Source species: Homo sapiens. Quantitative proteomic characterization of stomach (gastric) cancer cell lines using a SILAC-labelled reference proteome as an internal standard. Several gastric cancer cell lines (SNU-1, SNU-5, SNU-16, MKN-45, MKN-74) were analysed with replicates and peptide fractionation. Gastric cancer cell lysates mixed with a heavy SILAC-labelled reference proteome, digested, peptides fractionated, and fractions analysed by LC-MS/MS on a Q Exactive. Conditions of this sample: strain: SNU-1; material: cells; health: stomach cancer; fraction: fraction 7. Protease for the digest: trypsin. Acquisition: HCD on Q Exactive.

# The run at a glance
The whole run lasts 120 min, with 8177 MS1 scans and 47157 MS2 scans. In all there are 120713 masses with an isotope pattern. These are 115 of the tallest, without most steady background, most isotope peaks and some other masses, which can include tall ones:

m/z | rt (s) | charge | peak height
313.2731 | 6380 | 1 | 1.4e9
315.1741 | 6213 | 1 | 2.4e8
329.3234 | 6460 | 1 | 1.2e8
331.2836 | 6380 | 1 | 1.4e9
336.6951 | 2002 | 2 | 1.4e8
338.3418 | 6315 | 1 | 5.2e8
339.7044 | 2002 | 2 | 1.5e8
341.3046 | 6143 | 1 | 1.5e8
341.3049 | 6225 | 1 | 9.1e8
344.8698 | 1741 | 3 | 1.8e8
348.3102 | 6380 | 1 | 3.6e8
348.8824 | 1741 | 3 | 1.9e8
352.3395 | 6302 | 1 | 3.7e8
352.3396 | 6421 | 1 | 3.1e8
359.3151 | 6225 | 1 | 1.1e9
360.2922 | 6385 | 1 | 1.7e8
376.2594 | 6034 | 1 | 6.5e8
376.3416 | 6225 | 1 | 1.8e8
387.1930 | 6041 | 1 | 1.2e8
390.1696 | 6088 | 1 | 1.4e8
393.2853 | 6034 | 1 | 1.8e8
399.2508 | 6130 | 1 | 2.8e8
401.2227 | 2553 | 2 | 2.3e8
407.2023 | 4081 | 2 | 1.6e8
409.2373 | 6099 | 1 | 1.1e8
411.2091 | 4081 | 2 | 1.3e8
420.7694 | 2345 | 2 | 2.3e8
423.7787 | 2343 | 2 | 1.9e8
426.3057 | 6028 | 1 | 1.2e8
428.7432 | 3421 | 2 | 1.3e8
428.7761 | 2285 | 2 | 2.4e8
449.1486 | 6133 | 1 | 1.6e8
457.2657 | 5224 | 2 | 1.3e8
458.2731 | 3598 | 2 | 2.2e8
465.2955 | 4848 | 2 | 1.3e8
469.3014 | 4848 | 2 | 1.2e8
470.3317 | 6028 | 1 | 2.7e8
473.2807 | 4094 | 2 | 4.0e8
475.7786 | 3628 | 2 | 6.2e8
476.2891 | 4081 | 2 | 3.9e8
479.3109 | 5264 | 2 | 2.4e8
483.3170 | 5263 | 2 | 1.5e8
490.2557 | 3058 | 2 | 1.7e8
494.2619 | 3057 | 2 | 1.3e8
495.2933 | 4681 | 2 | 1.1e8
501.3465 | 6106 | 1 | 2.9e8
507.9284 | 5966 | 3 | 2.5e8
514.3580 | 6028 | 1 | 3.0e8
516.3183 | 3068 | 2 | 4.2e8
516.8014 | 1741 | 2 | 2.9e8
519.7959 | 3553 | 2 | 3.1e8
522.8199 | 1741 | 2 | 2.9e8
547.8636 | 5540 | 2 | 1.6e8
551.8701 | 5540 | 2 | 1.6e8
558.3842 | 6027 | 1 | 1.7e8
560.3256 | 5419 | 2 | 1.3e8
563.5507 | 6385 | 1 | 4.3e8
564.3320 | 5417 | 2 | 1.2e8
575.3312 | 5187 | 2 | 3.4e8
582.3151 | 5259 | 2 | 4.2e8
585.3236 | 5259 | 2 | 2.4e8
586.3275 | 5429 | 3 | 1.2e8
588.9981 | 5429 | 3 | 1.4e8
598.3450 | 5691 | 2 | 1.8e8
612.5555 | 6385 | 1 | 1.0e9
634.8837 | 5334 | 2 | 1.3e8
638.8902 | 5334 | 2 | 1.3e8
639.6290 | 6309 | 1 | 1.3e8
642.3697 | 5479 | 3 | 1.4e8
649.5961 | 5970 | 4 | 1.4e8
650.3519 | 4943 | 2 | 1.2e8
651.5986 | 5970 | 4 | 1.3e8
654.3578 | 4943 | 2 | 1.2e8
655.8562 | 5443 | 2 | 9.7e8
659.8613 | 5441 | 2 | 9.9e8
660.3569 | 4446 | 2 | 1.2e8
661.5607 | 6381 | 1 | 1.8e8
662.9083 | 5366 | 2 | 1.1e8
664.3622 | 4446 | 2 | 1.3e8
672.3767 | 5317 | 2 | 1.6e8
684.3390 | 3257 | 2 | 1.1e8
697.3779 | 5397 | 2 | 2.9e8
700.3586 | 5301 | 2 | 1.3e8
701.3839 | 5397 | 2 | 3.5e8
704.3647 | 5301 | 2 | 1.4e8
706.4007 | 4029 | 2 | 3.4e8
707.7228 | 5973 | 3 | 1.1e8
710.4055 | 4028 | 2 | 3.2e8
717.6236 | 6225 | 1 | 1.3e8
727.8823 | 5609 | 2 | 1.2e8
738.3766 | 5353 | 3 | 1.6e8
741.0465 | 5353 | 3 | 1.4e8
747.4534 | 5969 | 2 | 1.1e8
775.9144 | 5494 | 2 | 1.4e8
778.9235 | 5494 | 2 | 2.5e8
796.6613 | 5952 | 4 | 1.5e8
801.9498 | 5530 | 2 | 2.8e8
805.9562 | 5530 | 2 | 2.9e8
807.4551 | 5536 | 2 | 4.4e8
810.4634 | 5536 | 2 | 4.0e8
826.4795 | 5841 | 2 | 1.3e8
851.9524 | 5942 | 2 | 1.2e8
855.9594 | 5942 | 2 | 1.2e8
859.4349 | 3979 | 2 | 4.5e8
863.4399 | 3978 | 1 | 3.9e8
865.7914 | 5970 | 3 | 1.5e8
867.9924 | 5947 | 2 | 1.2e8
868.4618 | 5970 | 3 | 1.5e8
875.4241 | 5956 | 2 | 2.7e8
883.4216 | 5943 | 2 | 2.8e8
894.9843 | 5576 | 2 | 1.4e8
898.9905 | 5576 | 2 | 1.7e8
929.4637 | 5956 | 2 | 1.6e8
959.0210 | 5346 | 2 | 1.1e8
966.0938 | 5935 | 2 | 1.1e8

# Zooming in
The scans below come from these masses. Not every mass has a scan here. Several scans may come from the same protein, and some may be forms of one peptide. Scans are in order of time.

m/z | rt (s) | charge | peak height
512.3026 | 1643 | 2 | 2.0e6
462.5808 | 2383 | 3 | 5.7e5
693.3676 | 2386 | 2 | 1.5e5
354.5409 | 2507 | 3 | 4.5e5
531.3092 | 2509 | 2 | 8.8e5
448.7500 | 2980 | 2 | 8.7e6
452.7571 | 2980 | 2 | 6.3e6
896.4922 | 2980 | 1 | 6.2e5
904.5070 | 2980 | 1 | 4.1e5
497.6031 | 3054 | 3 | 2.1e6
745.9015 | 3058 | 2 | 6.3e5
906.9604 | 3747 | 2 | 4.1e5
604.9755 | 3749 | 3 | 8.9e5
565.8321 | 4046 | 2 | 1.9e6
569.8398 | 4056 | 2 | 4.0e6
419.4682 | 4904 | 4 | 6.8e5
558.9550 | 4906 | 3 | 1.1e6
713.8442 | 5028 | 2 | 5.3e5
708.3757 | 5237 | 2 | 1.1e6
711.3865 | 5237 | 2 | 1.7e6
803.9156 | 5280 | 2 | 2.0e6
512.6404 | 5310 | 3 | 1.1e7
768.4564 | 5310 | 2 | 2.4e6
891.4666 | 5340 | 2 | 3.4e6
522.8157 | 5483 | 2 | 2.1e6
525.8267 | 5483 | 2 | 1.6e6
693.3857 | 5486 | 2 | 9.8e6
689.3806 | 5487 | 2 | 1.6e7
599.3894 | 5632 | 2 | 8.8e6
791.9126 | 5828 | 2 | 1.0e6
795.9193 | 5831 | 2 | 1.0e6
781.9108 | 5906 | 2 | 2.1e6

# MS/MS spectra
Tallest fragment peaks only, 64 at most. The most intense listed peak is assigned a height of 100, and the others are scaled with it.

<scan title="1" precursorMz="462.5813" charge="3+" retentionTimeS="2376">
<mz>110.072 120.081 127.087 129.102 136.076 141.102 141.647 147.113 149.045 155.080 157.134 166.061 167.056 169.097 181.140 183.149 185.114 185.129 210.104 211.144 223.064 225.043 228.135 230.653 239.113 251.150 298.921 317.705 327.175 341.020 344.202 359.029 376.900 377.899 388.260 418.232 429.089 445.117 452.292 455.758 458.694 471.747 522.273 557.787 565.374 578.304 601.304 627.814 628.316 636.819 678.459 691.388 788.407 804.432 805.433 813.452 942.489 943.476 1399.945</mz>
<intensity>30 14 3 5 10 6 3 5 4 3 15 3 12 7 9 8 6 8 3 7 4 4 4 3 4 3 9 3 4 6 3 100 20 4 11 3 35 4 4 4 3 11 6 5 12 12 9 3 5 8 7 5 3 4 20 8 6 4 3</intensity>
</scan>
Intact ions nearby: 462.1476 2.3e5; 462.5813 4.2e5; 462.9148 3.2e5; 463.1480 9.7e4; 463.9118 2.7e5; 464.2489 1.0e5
Best hit: IASATHNIYAYR[Label:13C(6)] (confident)
Protein: Protein IMPACT (IMPACT, Q9P2X3)
Peak annotations: imm(H) = 110.07; imm(Y) = 136.08; a2 = 157.13; y1 = 181.14; b2 = 185.13; y2-NH3 = 327.18; y2 = 344.20; y7++ = 471.75; y8++ = 522.27; y9++ = 557.79; y4 = 578.30; y10++ = 601.30; y11-H2O++ = 627.81; y11-NH3++ = 628.32; y11++ = 636.82; y5 = 691.39; y6-NH3 = 788.41; y6 = 805.43; y7 = 942.49

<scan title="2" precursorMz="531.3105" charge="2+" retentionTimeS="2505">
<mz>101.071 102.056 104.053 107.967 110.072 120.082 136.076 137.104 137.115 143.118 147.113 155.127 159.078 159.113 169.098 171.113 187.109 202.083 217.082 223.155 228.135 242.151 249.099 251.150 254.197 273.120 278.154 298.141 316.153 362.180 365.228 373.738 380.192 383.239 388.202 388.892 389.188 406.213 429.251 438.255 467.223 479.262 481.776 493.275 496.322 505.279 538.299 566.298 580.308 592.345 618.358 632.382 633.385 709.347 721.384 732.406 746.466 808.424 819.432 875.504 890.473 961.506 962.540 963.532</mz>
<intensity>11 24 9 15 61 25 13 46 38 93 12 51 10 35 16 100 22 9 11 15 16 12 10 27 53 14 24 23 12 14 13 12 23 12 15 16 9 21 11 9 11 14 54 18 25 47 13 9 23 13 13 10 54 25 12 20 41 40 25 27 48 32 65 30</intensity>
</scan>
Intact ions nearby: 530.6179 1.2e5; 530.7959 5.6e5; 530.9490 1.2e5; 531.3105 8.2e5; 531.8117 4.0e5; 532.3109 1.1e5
Best hit: VSELHLEVK[Label:13C(6)15N(2)] (confident)
Protein: Protein kinase C and casein kinase substrate in neurons protein 2 (PACSIN2, Q9UNF0)
Peak annotations: imm(E) = 102.06; imm(H) = 110.07; y1 = 155.13; a2 = 159.11; b2-H2O = 169.10; b2 = 187.11; y2 = 254.20; b3-H2O = 298.14; b3 = 316.15; y3-H2O = 365.23; y6++ = 373.74; int(ELH) = 380.19; y3 = 383.24; y7-H2O++ = 429.25; y7++ = 438.26; int(SELH) = 467.22; int(HLEV) = 479.26; y8++ = 481.78; y4 = 496.32; a5 = 538.30; b5 = 566.30; y5 = 633.39; y6 = 746.47; b7 = 808.42; y7 = 875.50; y8 = 962.54

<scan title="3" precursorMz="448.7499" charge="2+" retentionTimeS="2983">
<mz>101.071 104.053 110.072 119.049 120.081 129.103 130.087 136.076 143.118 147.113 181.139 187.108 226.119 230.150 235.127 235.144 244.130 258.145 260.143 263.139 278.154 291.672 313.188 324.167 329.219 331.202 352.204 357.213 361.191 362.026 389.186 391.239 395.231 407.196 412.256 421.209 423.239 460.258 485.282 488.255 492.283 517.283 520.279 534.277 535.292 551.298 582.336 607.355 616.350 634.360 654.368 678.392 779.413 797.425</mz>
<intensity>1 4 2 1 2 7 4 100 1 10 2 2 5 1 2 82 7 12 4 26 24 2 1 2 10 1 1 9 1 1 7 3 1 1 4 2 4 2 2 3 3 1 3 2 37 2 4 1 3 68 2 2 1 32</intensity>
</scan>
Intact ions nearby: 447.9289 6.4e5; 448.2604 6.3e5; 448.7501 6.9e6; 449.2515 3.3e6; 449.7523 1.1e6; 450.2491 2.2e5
Best hit: VYVSGLMK (confident)
Protein: Adipocyte plasma membrane-associated protein (APMAP, Q9HDC9)
Peak annotations: imm(M) = 104.05; y1-H2O = 129.10; y1-NH3 = 130.09; imm(Y) = 136.08; y1 = 147.11; int(VS) = 187.11; int(VSG-H2O) = 226.12; a2 = 235.14; int(VSG) = 244.13; int(SGL) = 258.15; y2-H2O = 260.14; b2 = 263.14; y2 = 278.15; int(VSGL) = 357.21; int(SGLM) = 389.19; y3 = 391.24; int(YVSG) = 407.20; b5-H2O = 488.26; y5-H2O = 517.28; y5 = 535.29; y6-H2O = 616.35; y6 = 634.36; y7-H2O = 779.41; y7 = 797.43

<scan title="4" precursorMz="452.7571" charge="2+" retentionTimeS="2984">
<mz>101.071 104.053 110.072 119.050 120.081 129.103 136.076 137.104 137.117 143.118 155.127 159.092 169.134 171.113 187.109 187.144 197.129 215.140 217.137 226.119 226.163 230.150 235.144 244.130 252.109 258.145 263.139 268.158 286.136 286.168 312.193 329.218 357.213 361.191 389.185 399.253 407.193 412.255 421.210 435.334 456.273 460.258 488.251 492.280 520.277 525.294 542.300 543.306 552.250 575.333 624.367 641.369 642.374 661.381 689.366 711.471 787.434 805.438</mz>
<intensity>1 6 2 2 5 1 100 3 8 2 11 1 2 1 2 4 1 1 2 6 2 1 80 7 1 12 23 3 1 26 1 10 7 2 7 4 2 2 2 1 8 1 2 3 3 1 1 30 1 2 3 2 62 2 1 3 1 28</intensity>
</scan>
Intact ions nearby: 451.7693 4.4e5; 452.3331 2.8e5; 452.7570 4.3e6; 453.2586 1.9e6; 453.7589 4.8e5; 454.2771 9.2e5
Relative to scan 3, this peptide measures about 8.01 Da heavier. Shared peaks include that scan's b2. Moved by the same mass: that scan's y1 to 155.13, y2 to 286.17, y3 to 399.25, y5 to 543.31, y6 to 642.37.
Best hit: VYVSGLMK[Label:13C(6)15N(2)] (confident)
Protein: Adipocyte plasma membrane-associated protein (APMAP, Q9HDC9)
Peak annotations: imm(M) = 104.05; imm(Y) = 136.08; y1-H2O = 137.12; int(GL-CO) = 143.12; y1 = 155.13; int(GL) = 171.11; int(VS) = 187.11; int(VSG-H2O) = 226.12; a2 = 235.14; int(VSG) = 244.13; int(SGL) = 258.15; b2 = 263.14; y2-H2O = 268.16; y2 = 286.17; int(VSGL) = 357.21; int(SGLM) = 389.19; y3 = 399.25; int(YVSG) = 407.19; y4 = 456.27; b5-H2O = 488.25; y5-H2O = 525.29; y5 = 543.31; y6-H2O = 624.37; y6 = 642.37; y7-H2O = 787.43; y7 = 805.44

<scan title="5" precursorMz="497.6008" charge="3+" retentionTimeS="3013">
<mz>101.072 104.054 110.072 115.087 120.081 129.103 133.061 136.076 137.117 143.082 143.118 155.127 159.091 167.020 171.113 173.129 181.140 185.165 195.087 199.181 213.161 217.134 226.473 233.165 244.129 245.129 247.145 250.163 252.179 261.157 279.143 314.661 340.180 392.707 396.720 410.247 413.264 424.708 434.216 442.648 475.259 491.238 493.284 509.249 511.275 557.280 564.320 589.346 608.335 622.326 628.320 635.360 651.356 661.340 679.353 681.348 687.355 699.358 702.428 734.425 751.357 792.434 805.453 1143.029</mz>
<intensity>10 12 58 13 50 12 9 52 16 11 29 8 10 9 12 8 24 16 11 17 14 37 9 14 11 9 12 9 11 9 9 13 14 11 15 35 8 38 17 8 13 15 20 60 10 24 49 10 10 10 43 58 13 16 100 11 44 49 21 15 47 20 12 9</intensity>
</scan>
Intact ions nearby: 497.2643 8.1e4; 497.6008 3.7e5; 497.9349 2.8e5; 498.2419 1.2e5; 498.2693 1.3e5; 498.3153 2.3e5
Best hit: HGGSLGLGLAAM[Oxidation]GTAR[Label:13C(6)] (confident)
Protein: 26S proteasome non-ATPase regulatory subunit 1 (PSMD1, Q99460)
Peak annotations: imm(M) = 104.05; imm(H) = 110.07; int(AA-CO) = 115.09; int(AA) = 143.08; int(LG-CO) = 143.12; int(LG) = 171.11; y1 = 181.14; b2 = 195.09; y5-CH4SO++ = 247.15; y2 = 252.18; y5++ = 279.14; y6++ = 314.66; b8++ = 340.18; b9++ = 396.72; y4 = 410.25; b5-H2O = 434.22; b6-H2O = 491.24; y5-CH4SO = 493.28; b6 = 509.25; y11-H2O++ = 511.28; y5 = 557.28; y6-CH4SO = 564.32; b7 = 622.33; y6 = 628.32; y7-CH4SO = 635.36; a8 = 651.36; b8-H2O = 661.34; b8 = 679.35; y7-H2O = 681.35; y7 = 699.36; b9 = 792.43

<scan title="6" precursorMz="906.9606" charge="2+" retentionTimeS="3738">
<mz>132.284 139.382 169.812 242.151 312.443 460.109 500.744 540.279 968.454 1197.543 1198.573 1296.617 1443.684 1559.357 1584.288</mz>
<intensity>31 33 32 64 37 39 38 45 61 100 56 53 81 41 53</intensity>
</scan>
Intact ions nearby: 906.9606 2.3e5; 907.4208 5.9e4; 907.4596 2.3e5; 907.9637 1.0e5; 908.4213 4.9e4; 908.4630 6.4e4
Best hit: GAIQFVTQYQHSSGQR[Label:13C(6)] (fairly confident)
Protein: Protein transport protein Sec23A (SEC23A, Q15436)
Peak annotations: b3 = 242.15; y5 = 540.28; y8 = 968.45; y10 = 1197.54; y11 = 1296.62; y12 = 1443.68

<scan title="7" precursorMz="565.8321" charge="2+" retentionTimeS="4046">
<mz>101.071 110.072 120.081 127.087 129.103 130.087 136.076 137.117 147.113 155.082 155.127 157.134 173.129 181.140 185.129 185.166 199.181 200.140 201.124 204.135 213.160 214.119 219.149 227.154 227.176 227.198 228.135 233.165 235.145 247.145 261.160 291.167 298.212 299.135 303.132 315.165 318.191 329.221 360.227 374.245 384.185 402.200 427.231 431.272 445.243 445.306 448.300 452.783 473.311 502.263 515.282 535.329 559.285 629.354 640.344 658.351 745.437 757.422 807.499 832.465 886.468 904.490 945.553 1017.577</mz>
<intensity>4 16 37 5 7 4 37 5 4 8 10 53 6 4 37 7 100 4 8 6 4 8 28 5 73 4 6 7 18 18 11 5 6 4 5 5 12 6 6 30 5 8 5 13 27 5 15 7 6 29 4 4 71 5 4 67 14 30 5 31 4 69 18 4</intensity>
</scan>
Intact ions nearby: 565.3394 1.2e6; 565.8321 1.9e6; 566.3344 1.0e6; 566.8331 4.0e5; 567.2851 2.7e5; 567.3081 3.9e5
Best hit: IIFVVGGPGSGK (confident)
Protein: Adenylate kinase isoenzyme 1 (AK1, P00568)
Peak annotations: imm(F) = 120.08; int(GP-CO) = 127.09; y1-H2O = 129.10; y1-NH3 = 130.09; y1 = 147.11; int(GP) = 155.08; a2 = 199.18; y2 = 204.14; int(VGG) = 214.12; int(FV-CO) = 219.15; b2 = 227.18; int(IF-CO) = 233.17; int(FV) = 247.15; int(IF) = 261.16; y3 = 291.17; int(GPGS) = 299.14; int(IFV) = 360.23; b3 = 374.25; y5-H2O = 427.23; y5 = 445.24; b4 = 473.31; y6 = 502.26; y7 = 559.29; y8-H2O = 640.34; y8 = 658.35; y9 = 757.42; y10 = 904.49; y11 = 1017.58

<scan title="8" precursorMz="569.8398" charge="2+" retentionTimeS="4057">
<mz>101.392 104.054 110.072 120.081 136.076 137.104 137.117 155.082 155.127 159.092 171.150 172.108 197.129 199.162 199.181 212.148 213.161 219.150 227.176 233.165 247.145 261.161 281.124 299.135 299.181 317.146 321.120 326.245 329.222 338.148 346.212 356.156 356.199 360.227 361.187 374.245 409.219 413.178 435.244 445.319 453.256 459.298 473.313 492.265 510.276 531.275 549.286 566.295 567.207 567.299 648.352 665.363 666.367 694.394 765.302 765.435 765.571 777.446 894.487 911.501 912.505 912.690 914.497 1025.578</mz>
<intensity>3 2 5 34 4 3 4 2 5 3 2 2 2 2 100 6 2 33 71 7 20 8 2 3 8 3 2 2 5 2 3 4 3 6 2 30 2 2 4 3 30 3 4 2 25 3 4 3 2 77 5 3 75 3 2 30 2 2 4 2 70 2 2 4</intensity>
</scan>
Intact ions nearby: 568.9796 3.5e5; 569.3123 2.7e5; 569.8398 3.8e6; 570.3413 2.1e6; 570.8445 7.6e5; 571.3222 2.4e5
Against scan 7, the neutral mass is about 8.02 Da heavier. The peaks in common include that scan's b2, b3 and b4. Shifted by that mass: that scan's y1 to 155.13, y2 to 212.15, y3 to 299.18, y5 to 453.26, y6 to 510.28.
Best hit: IIFVVGGPGSGK[Label:13C(6)15N(2)] (confident)
Protein: Adenylate kinase isoenzyme 1 (AK1, P00568)
Peak annotations: imm(F) = 120.08; y1-H2O = 137.12; int(GP) = 155.08; y1 = 155.13; a2 = 199.18; y2 = 212.15; int(FV-CO) = 219.15; b2 = 227.18; int(IF-CO) = 233.17; int(FV) = 247.15; int(IF) = 261.16; int(GPGS) = 299.14; y3 = 299.18; int(FVV) = 346.21; y4 = 356.20; int(IFV) = 360.23; b3 = 374.25; y5-H2O = 435.24; a4 = 445.32; y5 = 453.26; int(IFVV) = 459.30; b4 = 473.31; y6-H2O = 492.27; y6 = 510.28; y7-H2O = 549.29; y7 = 567.30; y8-H2O = 648.35; y8 = 666.37; y9 = 765.44; y10-H2O = 894.49; y10 = 912.51

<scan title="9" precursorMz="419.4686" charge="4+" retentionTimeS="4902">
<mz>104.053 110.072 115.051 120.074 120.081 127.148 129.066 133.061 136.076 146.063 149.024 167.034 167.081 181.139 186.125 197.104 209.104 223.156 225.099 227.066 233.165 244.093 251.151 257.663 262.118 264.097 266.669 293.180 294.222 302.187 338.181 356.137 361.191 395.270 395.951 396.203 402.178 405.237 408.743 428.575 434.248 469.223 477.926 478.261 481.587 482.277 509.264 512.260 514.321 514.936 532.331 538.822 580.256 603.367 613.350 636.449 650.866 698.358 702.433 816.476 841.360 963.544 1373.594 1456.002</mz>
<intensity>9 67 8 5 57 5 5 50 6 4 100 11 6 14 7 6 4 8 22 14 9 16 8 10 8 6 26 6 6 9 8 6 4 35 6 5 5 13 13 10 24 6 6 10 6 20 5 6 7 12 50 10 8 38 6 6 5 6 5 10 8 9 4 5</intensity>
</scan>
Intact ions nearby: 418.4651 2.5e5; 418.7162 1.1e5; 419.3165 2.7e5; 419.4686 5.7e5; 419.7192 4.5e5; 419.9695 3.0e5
Best hit: DQMSHLFNVAHTLR[Label:13C(6)] (confident)
Protein: Multifunctional protein CAD (CAD, P27708)
Peak annotations: imm(M) = 104.05; imm(H) = 110.07; imm(F) = 120.08; y1 = 181.14; int(SH-CO) = 197.10; int(AH) = 209.10; int(HL-CO) = 223.16; int(SH) = 225.10; b2-NH3 = 227.07; b2 = 244.09; int(HL) = 251.15; y4-H2O++ = 257.66; int(FN) = 262.12; y4++ = 266.67; y5-H2O++ = 293.18; y2 = 294.22; y5++ = 302.19; int(SHL) = 338.18; int(MSH) = 356.14; y3 = 395.27; y10+++ = 405.24; y7++ = 408.74; y11+++ = 434.25; int(MSHL) = 469.22; y12+++ = 477.93; y12+++ 13C = 478.26; y8++ = 482.28; int(HLFN) = 512.26; y4-H2O = 514.32; y4 = 532.33; y9++ = 538.82; y5 = 603.37; y11++ = 650.87; y6 = 702.43; y7 = 816.48; b7-H2O = 841.36; y8 = 963.54

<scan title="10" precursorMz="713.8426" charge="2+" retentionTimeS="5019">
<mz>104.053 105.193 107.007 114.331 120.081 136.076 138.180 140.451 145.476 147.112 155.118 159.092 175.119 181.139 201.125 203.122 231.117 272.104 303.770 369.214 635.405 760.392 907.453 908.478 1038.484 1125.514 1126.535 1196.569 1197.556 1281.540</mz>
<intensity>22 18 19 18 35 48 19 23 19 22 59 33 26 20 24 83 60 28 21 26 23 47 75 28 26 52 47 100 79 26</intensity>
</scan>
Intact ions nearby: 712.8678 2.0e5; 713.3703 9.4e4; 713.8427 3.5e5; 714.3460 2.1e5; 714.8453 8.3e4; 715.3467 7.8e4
Best hit: VMASMFYEVSTR[Label:13C(6)] (confident)
Protein: Multifunctional protein CAD (CAD, P27708)
Peak annotations: imm(M) = 104.05; imm(F) = 120.08; imm(Y) = 136.08; y1 = 181.14; a2 = 203.12; b2 = 231.12; y3 = 369.21; y6 = 760.39; y7 = 907.45; y8 = 1038.48; y9 = 1125.51; y10 = 1196.57

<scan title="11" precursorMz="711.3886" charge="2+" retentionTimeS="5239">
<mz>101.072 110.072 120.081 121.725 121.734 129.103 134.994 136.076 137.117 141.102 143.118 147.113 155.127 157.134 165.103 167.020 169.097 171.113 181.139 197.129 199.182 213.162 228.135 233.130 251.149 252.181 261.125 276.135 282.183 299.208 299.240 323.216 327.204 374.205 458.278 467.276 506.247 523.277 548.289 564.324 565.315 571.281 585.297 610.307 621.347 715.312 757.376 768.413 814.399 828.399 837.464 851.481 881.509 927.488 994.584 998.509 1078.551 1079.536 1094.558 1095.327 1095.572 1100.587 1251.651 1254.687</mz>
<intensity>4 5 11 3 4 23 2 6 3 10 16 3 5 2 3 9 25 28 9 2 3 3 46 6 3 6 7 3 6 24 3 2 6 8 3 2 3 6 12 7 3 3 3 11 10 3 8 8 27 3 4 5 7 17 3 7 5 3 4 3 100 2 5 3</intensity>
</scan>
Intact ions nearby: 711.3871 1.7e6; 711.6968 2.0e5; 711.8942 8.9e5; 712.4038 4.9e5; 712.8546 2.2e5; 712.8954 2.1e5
Best hit: AVGVPALGFSPMNR[Label:13C(6)] (confident)
Protein: Aminoacylase-1 (ACY1, Q03154)
Peak annotations: imm(F) = 120.08; int(PA-CO) = 141.10; a2 = 143.12; int(PA) = 169.10; b2 = 171.11; y1 = 181.14; int(VP) = 197.13; b3 = 228.14; int(PAL) = 282.18; a4 = 299.21; b4 = 327.20; y4-NH3 = 506.25; y4 = 523.28; y10++ = 548.29; y5 = 610.31; y6 = 757.38; y7 = 814.40; y8 = 927.49; y10-NH3 = 1078.55; y10 = 1095.57; y12 = 1251.65

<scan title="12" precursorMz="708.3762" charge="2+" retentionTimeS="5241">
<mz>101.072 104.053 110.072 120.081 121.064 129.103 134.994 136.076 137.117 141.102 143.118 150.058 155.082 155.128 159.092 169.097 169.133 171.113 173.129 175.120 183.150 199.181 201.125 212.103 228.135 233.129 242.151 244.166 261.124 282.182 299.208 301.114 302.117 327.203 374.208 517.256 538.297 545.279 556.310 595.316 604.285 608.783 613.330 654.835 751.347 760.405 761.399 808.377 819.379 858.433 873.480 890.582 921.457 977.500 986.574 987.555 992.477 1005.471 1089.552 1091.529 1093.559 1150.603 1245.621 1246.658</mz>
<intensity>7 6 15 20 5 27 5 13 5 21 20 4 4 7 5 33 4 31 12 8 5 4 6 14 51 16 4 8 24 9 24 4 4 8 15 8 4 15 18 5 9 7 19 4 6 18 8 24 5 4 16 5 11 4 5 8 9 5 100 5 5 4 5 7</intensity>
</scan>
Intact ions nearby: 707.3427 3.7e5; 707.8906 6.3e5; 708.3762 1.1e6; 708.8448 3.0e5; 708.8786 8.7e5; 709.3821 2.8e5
Relative to scan 11, the neutral mass is about 6.02 Da lighter. Shared peaks include that scan's b2, b3 and b4. Shifted by that mass: that scan's y1 to 175.12, y4 to 517.26, y5 to 604.29, y6 to 751.35, y7 to 808.38.
Best hit: AVGVPALGFSPMNR (confident)
Protein: Aminoacylase-1 (ACY1, Q03154)
Peak annotations: imm(M) = 104.05; imm(F) = 120.08; int(PA-CO) = 141.10; a2 = 143.12; int(PA) = 169.10; b2 = 171.11; y1 = 175.12; b3 = 228.14; int(ALG) = 242.15; int(PAL) = 282.18; a4 = 299.21; b4 = 327.20; y4 = 517.26; y10++ = 545.28; y5 = 604.29; y6 = 751.35; y7 = 808.38; y8 = 921.46; y10 = 1089.55; y12 = 1245.62

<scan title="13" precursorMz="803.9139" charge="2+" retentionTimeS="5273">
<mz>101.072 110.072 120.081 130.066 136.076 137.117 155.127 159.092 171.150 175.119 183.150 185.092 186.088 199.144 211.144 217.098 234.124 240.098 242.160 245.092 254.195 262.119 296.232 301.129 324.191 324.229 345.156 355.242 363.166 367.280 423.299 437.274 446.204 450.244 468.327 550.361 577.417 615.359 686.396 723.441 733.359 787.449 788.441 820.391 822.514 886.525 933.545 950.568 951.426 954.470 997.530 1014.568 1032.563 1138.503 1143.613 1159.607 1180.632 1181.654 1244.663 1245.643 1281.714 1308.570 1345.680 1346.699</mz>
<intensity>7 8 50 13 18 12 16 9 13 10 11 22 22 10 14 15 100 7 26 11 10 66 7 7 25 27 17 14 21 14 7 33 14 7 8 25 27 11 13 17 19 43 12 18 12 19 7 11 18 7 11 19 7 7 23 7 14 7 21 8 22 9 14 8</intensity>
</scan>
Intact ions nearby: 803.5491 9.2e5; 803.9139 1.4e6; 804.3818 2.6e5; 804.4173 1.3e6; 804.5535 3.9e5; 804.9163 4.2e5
Best hit: NFTTEQVTAM[Oxidation]LLSK[Label:13C(6)15N(2)] (confident)
Protein: Heat shock 70 kDa protein 4 (HSPA4, P34932)
Peak annotations: imm(Q) = 101.07; imm(F) = 120.08; y1-H2O = 137.12; y1 = 155.13; a2 = 234.12; y2 = 242.16; b2-NH3 = 245.09; b2 = 262.12; b3-H2O = 345.16; y3 = 355.24; b3 = 363.17; b4-H2O = 446.20; y4 = 468.33; y5 = 615.36; y6 = 686.40; y7 = 787.45; b7 = 820.39; y8-CH4SO = 822.51; y8 = 886.53; y9-NH3 = 997.53; y9 = 1014.57; y10 = 1143.61; y11 = 1244.66; y12-CH4SO = 1281.71

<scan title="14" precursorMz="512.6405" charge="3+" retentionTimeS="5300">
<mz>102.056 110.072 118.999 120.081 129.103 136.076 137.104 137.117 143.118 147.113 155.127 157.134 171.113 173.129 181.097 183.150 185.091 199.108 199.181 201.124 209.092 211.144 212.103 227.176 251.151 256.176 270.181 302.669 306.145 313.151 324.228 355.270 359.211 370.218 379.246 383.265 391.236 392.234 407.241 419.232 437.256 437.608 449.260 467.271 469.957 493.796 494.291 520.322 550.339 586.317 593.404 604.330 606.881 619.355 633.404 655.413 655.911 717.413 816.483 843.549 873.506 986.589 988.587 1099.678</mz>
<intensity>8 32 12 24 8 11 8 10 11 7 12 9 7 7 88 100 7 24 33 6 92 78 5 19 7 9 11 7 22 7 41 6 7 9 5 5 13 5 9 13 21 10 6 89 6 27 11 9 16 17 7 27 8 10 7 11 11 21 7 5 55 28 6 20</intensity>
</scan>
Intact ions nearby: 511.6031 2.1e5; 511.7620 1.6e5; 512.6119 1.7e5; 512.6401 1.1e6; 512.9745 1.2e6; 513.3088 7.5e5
Best hit: EPPLLLGVLHPNTK[Label:13C(6)15N(2)] (confident)
Protein: Adipocyte plasma membrane-associated protein (APMAP, Q9HDC9)
Peak annotations: a1 = 102.06; imm(H) = 110.07; y1-H2O = 137.12; int(LG-CO) = 143.12; y1 = 155.13; int(LG) = 171.11; int(PL-CO) = 183.15; a2 = 199.11; int(LL-CO) = 199.18; b2-H2O = 209.09; int(PL) = 211.14; int(PN) = 212.10; int(LL) = 227.18; int(LH) = 251.15; y2 = 256.18; int(LGV) = 270.18; y5++ = 302.67; b3-H2O = 306.15; int(PNT) = 313.15; int(PLL) = 324.23; y6++ = 359.21; y3 = 370.22; int(LLGV) = 383.27; int(GVLH) = 407.24; b4-H2O = 419.23; y8++ = 437.26; y4-H2O = 449.26; y4 = 467.27; y9++ = 493.80; y10++ = 550.34; y5-H2O = 586.32; int(PLLLGV) = 593.40; y5 = 604.33; y11++ = 606.88; y12++ = 655.41; y12++ 13C = 655.91; y6 = 717.41; y7 = 816.48; y8 = 873.51; y9 = 986.59; y10 = 1099.68

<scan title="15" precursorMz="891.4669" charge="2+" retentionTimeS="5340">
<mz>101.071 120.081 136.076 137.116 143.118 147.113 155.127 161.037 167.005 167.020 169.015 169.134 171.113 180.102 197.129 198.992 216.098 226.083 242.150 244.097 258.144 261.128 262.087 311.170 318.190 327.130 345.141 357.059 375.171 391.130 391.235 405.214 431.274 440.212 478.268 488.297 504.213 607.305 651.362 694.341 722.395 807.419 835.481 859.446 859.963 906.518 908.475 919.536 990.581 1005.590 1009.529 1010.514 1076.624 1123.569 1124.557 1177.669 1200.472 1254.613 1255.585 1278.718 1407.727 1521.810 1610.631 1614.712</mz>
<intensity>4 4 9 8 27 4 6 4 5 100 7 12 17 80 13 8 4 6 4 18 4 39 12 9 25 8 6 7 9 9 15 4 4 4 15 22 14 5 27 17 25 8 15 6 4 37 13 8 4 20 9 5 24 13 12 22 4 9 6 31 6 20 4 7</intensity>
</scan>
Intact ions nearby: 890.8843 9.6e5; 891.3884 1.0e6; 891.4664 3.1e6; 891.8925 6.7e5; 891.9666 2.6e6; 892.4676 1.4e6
Best hit: LM[Oxidation]NETTAVALAYGIYK[Label:13C(6)15N(2)] (confident)
Protein: Heat shock 70 kDa protein 4 (HSPA4, P34932) (or a close relative)
Peak annotations: imm(Y) = 136.08; y1-H2O = 137.12; y1 = 155.13; b2-CH4SO = 197.13; int(AVA) = 242.15; b2 = 261.13; b3-CH4SO = 311.17; y2 = 318.19; int(NET-H2O) = 327.13; int(NET) = 345.14; b3 = 375.17; int(M[Oxidation]NE) = 391.13; int(LAYG) = 405.21; y3 = 431.27; b4-CH4SO = 440.21; y4 = 488.30; b4 = 504.21; y5 = 651.36; y6 = 722.40; y7 = 835.48; y8 = 906.52; y9 = 1005.59; y10 = 1076.62; y11 = 1177.67; y12 = 1278.72; y14 = 1521.81

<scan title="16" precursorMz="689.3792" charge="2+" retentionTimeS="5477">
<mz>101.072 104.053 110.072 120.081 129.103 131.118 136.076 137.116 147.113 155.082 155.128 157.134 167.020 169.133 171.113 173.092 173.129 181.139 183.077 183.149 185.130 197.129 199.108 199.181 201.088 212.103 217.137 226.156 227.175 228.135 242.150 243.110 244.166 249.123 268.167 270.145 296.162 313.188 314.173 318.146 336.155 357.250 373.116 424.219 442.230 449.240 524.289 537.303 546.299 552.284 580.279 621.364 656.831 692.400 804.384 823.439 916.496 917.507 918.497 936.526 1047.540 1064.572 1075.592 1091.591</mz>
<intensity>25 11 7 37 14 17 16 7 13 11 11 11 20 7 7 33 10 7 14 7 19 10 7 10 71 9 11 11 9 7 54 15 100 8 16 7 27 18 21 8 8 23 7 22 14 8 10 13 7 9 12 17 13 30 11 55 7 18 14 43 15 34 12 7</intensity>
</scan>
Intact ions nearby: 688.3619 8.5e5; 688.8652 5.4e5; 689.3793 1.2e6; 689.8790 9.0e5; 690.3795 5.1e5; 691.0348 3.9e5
Best hit: EALQLMATYLPK (confident)
Protein: 26S proteasome non-ATPase regulatory subunit 1 (PSMD1, Q99460)
Peak annotations: imm(Q) = 101.07; imm(M) = 104.05; y1-H2O = 129.10; imm(Y) = 136.08; y1 = 147.11; int(AL-CO) = 157.13; a2 = 173.09; b2-H2O = 183.08; int(AL) = 185.13; b2 = 201.09; y2-H2O = 226.16; int(LQ) = 242.15; y2 = 244.17; b3-H2O = 296.16; int(ALQ) = 313.19; b3 = 314.17; int(ATY-H2O) = 318.15; int(ATY) = 336.16; y3 = 357.25; b4-H2O = 424.22; b4 = 442.23; int(ATYL) = 449.24; b5-H2O = 537.30; y5 = 621.36; y6 = 692.40; y7 = 823.44; y8 = 936.53

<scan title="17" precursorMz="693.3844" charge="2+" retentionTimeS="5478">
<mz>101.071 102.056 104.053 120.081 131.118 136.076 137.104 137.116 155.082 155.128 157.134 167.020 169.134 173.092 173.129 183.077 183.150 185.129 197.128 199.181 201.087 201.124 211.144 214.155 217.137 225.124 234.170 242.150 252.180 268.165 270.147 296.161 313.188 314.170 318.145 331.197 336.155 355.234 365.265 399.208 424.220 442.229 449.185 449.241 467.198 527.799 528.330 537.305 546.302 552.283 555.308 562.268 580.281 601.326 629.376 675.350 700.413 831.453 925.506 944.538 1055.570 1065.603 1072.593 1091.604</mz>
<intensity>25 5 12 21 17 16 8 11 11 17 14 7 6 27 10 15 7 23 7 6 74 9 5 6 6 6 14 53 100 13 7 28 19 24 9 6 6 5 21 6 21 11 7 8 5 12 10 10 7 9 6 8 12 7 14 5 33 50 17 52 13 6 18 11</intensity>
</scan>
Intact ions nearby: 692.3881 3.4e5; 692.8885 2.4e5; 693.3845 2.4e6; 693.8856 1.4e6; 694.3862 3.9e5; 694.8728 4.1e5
Compared with scan 16, the neutral mass is about 8.01 Da heavier. Recurring here: that scan's b2, b3 and b4. Shifted by that mass: scan 16's y1 to 155.13, y2 to 252.18, y3 to 365.27, y5 to 629.38, y6 to 700.41.
Best hit: EALQLMATYLPK[Label:13C(6)15N(2)] (confident)
Protein: 26S proteasome non-ATPase regulatory subunit 1 (PSMD1, Q99460)
Peak annotations: imm(Q) = 101.07; a1 = 102.06; imm(M) = 104.05; imm(Y) = 136.08; y1-H2O = 137.12; y1 = 155.13; int(AL-CO) = 157.13; a2 = 173.09; b2-H2O = 183.08; int(LP-CO) = 183.15; int(AL) = 185.13; b2 = 201.09; int(LP) = 211.14; int(LQ-CO) = 214.16; y2-H2O = 234.17; int(LQ) = 242.15; y2 = 252.18; b3-H2O = 296.16; int(ALQ) = 313.19; b3 = 314.17; int(ATY-H2O) = 318.15; int(ATY) = 336.16; int(LQL) = 355.23; y3 = 365.27; b4-H2O = 424.22; b4 = 442.23; int(ATYL) = 449.24; int(MATY) = 467.20; y9-H2O++ = 527.80; y4 = 528.33; b5-H2O = 537.31; y5 = 629.38; y6 = 700.41; y7 = 831.45; y8 = 944.54; y9-NH3 = 1055.57; y9 = 1072.59

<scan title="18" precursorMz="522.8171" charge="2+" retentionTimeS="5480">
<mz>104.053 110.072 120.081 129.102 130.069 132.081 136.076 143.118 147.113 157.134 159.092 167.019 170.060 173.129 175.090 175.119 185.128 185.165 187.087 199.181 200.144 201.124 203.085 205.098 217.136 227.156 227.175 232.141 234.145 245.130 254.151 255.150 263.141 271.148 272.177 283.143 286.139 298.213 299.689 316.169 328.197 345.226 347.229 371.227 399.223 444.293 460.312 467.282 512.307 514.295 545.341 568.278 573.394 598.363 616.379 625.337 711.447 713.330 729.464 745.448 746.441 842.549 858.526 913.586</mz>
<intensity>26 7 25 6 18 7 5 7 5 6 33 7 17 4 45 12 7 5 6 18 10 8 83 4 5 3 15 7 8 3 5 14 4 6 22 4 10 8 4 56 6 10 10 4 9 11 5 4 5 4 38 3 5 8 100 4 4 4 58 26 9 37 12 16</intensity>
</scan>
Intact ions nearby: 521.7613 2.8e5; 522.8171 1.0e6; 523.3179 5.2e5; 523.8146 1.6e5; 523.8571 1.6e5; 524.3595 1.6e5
Best hit: MALLATVLGR (confident)
Protein: Multifunctional protein CAD (CAD, P27708)
Peak annotations: imm(M) = 104.05; int(AL-CO) = 157.13; int(TV-CO) = 173.13; a2 = 175.09; y1 = 175.12; int(AL) = 185.13; int(LL-CO) = 199.18; int(TV) = 201.12; b2 = 203.09; int(LL) = 227.18; y2 = 232.14; int(ALL) = 298.21; y6-H2O++ = 299.69; b3 = 316.17; y3-NH3 = 328.20; y3 = 345.23; int(TVLG) = 371.23; y4 = 444.29; y5 = 545.34; y6-H2O = 598.36; y6 = 616.38; y7-H2O = 711.45; y7 = 729.46; y8 = 842.55; y9 = 913.59

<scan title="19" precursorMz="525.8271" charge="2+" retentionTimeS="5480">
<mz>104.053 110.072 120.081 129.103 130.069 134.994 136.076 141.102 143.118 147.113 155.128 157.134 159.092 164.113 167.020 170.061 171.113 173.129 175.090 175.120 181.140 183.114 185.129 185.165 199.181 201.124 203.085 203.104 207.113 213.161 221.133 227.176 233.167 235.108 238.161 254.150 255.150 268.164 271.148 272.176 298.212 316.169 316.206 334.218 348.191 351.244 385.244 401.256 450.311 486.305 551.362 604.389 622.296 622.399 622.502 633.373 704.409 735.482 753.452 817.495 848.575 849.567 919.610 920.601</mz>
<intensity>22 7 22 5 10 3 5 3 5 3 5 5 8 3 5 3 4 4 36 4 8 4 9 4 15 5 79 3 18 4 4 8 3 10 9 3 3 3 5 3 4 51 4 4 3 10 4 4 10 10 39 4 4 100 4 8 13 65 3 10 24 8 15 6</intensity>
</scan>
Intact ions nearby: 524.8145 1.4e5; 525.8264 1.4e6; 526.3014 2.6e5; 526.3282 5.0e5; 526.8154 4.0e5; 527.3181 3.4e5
Compared with scan 18, this peptide measures about 6.02 Da heavier. The peaks in common include scan 18's b2 and b3. Moved by the same mass: scan 18's y1 to 181.14, y2 to 238.16, y3 to 351.24, y4 to 450.31, y5 to 551.36.
Best hit: MALLATVLGR[Label:13C(6)] (confident)
Protein: Multifunctional protein CAD (CAD, P27708)
Peak annotations: imm(M) = 104.05; int(LG-CO) = 143.12; int(AL-CO) = 157.13; y1-NH3 = 164.11; int(LG) = 171.11; int(TV-CO) = 173.13; a2 = 175.09; y1 = 181.14; int(TV-H2O) = 183.11; int(AL) = 185.13; int(VL-CO) = 185.17; int(LL-CO) = 199.18; int(TV) = 201.12; b2 = 203.09; int(VL) = 213.16; y2-NH3 = 221.13; int(LL) = 227.18; y2 = 238.16; int(ALL) = 298.21; b3 = 316.17; y3-NH3 = 334.22; y3 = 351.24; int(LATV) = 385.24; y4 = 450.31; y5 = 551.36; y6-H2O = 604.39; y6 = 622.40; y7 = 735.48; y8 = 848.58; y9 = 919.61

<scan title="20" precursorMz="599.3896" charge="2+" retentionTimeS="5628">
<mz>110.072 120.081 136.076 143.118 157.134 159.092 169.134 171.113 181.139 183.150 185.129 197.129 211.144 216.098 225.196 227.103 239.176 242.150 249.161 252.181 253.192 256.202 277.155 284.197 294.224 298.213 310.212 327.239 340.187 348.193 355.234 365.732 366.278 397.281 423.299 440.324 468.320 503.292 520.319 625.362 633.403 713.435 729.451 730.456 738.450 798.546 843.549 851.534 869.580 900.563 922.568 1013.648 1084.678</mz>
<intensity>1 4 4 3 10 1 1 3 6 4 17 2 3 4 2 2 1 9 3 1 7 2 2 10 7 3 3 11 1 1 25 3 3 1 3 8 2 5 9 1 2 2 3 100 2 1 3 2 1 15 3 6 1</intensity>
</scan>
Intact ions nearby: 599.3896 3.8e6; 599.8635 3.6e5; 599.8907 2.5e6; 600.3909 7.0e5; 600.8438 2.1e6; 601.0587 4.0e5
Best hit: LALGIPLPELR[Label:13C(6)] (confident)
Protein: Multifunctional protein CAD (CAD, P27708)
Peak annotations: int(LG-CO) = 143.12; a2 = 157.13; int(LG) = 171.11; y1 = 181.14; int(IP-CO) = 183.15; b2 = 185.13; int(IP) = 211.14; int(PE) = 227.10; int(ALG) = 242.15; int(LGI) = 284.20; y2 = 294.22; b3 = 298.21; a4 = 327.24; int(LPE) = 340.19; b4 = 355.23; y6++ = 365.73; a5 = 440.32; b5 = 468.32; y4-NH3 = 503.29; y4 = 520.32; y5 = 633.40; y6-NH3 = 713.44; y6 = 730.46; y7 = 843.55; y8 = 900.56; y9 = 1013.65; y10 = 1084.68

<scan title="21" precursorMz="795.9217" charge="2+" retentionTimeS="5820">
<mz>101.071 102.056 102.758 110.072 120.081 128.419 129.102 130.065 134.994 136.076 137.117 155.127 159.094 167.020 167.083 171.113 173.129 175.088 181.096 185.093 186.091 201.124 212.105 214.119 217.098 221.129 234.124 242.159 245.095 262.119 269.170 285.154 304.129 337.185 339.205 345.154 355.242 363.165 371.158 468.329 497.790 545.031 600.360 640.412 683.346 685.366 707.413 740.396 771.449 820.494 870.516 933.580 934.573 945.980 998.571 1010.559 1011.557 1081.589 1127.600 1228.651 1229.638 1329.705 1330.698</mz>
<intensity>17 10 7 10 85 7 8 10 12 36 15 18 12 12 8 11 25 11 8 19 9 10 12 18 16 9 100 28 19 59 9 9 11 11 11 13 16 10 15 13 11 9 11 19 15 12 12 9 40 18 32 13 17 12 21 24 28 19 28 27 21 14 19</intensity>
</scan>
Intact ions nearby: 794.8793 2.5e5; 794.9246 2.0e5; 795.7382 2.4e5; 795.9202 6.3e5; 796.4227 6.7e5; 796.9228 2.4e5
Relative to scan 13, this peptide measures about 15.98 Da lighter. Shared peaks include scan 13's b2, b3, y1, y2, y3 and y4. Shifted by that mass: scan 13's y7 to 771.45, y9 to 998.57, y11 to 1228.65.
Best hit: NFTTEQVTAMLLSK[Label:13C(6)15N(2)] (confident)
Protein: Heat shock 70 kDa protein 4 (HSPA4, P34932)
Peak annotations: imm(Q) = 101.07; imm(E) = 102.06; imm(F) = 120.08; y1-H2O = 137.12; y1 = 155.13; int(VT-CO) = 173.13; int(VT) = 201.12; a2 = 234.12; y2 = 242.16; b2-NH3 = 245.10; b2 = 262.12; int(TAM) = 304.13; b3-H2O = 345.15; y3 = 355.24; b3 = 363.17; y4 = 468.33; y7 = 771.45; y8 = 870.52; y9 = 998.57; y10 = 1127.60; y11 = 1228.65; y12 = 1329.71; y12 13C = 1330.70

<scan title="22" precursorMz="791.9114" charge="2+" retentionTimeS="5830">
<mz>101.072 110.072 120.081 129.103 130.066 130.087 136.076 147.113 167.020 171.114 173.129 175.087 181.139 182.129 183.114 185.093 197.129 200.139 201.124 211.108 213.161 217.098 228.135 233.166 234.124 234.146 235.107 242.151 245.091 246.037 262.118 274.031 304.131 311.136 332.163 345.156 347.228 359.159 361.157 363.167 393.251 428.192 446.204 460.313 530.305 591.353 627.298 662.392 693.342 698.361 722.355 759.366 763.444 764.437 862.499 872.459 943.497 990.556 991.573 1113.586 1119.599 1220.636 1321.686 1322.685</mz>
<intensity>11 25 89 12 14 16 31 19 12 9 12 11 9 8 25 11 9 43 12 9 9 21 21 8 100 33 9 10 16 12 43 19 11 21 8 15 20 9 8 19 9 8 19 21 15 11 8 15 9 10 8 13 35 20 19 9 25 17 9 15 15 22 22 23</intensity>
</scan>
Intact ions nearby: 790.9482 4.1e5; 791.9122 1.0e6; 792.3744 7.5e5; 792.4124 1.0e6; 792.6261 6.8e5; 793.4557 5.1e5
Against scan 21, this peptide measures about 8.02 Da lighter. Recurring here: that scan's b2 and b3. Moved by the same mass: scan 21's y2 to 234.15, y3 to 347.23, y4 to 460.31, y7 to 763.44, y8 to 862.50.
Best hit: NFTTEQVTAMLLSK (confident)
Protein: Heat shock 70 kDa protein 4 (HSPA4, P34932)
Peak annotations: imm(Q) = 101.07; imm(F) = 120.08; y1-H2O = 129.10; y1-NH3 = 130.09; y1 = 147.11; int(VT-CO) = 173.13; int(VT-H2O) = 183.11; int(QV-CO) = 200.14; int(VT) = 201.12; int(QV) = 228.14; a2 = 234.12; y2 = 234.15; b2-NH3 = 245.09; b2 = 262.12; int(TAM) = 304.13; b3-H2O = 345.16; y3 = 347.23; int(TEQ) = 359.16; b3 = 363.17; b4-H2O = 446.20; y4 = 460.31; y5 = 591.35; y6 = 662.39; y7 = 763.44; y8 = 862.50; y9 = 990.56; y10 = 1119.60; y11 = 1220.64; y12 = 1321.69; y12 13C = 1322.69

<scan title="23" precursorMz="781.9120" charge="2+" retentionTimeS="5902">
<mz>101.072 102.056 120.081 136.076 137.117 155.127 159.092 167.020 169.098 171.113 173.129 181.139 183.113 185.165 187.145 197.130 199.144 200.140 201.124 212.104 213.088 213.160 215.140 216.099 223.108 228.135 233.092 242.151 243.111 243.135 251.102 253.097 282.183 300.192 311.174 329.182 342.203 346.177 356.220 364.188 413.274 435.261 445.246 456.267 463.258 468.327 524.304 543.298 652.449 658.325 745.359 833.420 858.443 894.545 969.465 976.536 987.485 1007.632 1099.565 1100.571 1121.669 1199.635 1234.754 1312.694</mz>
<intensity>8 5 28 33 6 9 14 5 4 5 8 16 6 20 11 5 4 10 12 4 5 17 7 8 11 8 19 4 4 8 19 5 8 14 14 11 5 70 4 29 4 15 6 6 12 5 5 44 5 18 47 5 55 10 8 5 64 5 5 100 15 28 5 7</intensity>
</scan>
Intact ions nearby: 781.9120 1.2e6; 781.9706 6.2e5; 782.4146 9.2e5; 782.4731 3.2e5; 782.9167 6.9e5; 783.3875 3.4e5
Best hit: YSLVLELSDSGAFR[Label:13C(6)] (confident)
Protein: Adipocyte plasma membrane-associated protein (APMAP, Q9HDC9)
Peak annotations: imm(E) = 102.06; imm(F) = 120.08; imm(Y) = 136.08; int(SL-CO) = 173.13; y1 = 181.14; int(SL-H2O) = 183.11; int(LV-CO) = 185.17; int(SL) = 201.12; int(LV) = 213.16; int(LE-CO) = 215.14; int(SGA) = 216.10; a2 = 223.11; b2-H2O = 233.09; int(LE) = 243.14; b2 = 251.10; int(SLV-H2O) = 282.18; int(SLV) = 300.19; int(VLE) = 342.20; b3-H2O = 346.18; int(LEL) = 356.22; b3 = 364.19; int(SLVL) = 413.27; a4 = 435.26; b4-H2O = 445.25; y4 = 456.27; b4 = 463.26; y5 = 543.30; y6 = 658.33; y7 = 745.36; y8 = 858.44; y9-H2O = 969.47; y9 = 987.49; y10 = 1100.57; y11 = 1199.64

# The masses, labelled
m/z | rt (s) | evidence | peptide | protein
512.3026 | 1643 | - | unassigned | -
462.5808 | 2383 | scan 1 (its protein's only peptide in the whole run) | IASATHNIYAYR[Label:13C(6)] | IMPACT (rests on one peptide)
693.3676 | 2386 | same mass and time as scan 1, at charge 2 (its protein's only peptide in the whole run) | IASATHNIYAYR[Label:13C(6)] | IMPACT (rests on one peptide)
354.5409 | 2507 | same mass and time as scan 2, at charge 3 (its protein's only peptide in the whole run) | VSELHLEVK[Label:13C(6)15N(2)] | PACSIN2 (rests on one peptide)
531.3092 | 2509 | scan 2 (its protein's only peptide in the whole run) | VSELHLEVK[Label:13C(6)15N(2)] | PACSIN2 (rests on one peptide)
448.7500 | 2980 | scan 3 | VYVSGLMK | APMAP
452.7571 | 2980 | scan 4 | VYVSGLMK[Label:13C(6)15N(2)] | APMAP
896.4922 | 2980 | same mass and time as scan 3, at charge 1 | VYVSGLMK | APMAP
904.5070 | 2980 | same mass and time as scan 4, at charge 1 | VYVSGLMK[Label:13C(6)15N(2)] | APMAP
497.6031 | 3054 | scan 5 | HGGSLGLGLAAM[Oxidation]GTAR[Label:13C(6)] | PSMD1
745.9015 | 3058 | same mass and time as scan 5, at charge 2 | HGGSLGLGLAAM[Oxidation]GTAR[Label:13C(6)] | PSMD1
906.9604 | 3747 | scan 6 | GAIQFVTQYQHSSGQR[Label:13C(6)] | SEC23A
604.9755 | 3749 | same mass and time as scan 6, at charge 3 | GAIQFVTQYQHSSGQR[Label:13C(6)] | SEC23A
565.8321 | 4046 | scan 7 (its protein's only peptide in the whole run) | IIFVVGGPGSGK | AK1 (rests on one peptide)
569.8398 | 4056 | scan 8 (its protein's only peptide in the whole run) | IIFVVGGPGSGK[Label:13C(6)15N(2)] | AK1 (rests on one peptide)
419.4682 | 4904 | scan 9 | DQMSHLFNVAHTLR[Label:13C(6)] | CAD
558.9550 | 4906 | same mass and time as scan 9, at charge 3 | DQMSHLFNVAHTLR[Label:13C(6)] | CAD
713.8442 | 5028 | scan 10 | VMASMFYEVSTR[Label:13C(6)] | CAD
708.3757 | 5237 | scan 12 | AVGVPALGFSPMNR | ACY1
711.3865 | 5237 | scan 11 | AVGVPALGFSPMNR[Label:13C(6)] | ACY1
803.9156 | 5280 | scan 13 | NFTTEQVTAM[Oxidation]LLSK[Label:13C(6)15N(2)] | HSPA4
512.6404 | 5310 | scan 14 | EPPLLLGVLHPNTK[Label:13C(6)15N(2)] | APMAP
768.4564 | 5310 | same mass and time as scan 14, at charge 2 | EPPLLLGVLHPNTK[Label:13C(6)15N(2)] | APMAP
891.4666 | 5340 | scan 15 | LM[Oxidation]NETTAVALAYGIYK[Label:13C(6)15N(2)] | HSPA4 (or a close relative)
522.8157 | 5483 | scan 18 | MALLATVLGR | CAD
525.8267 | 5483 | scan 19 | MALLATVLGR[Label:13C(6)] | CAD
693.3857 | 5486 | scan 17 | EALQLMATYLPK[Label:13C(6)15N(2)] | PSMD1
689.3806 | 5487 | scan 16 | EALQLMATYLPK | PSMD1
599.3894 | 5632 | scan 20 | LALGIPLPELR[Label:13C(6)] | CAD
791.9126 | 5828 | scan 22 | NFTTEQVTAMLLSK | HSPA4
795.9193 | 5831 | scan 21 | NFTTEQVTAMLLSK[Label:13C(6)15N(2)] | HSPA4
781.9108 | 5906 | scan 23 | YSLVLELSDSGAFR[Label:13C(6)] | APMAP

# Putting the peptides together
- Scans 3, 4, 14 and 23: 3 peptides of Adipocyte plasma membrane-associated protein (APMAP, Q9HDC9). These scans cover residues 74-87, 284-291 and 361-374 of its 416 residues.
- Scans 5, 16 and 17: 2 peptides of 26S proteasome non-ATPase regulatory subunit 1 (PSMD1, Q99460). These scans cover residues 418-429 and 475-490 of its 953 residues.
- Scans 9, 10, 18, 19 and 20: 4 peptides of Multifunctional protein CAD (CAD, P27708). These scans cover residues 709-719, 1935-1948, 1964-1975 and 2215-2224 of its 2225 residues.
- Scans 13, 15, 21 and 22: 2 peptides of Heat shock 70 kDa protein 4 (HSPA4, P34932). These scans cover residues 111-124 and 170-185 of its 840 residues. 1 of the peptides could also come from a close relative.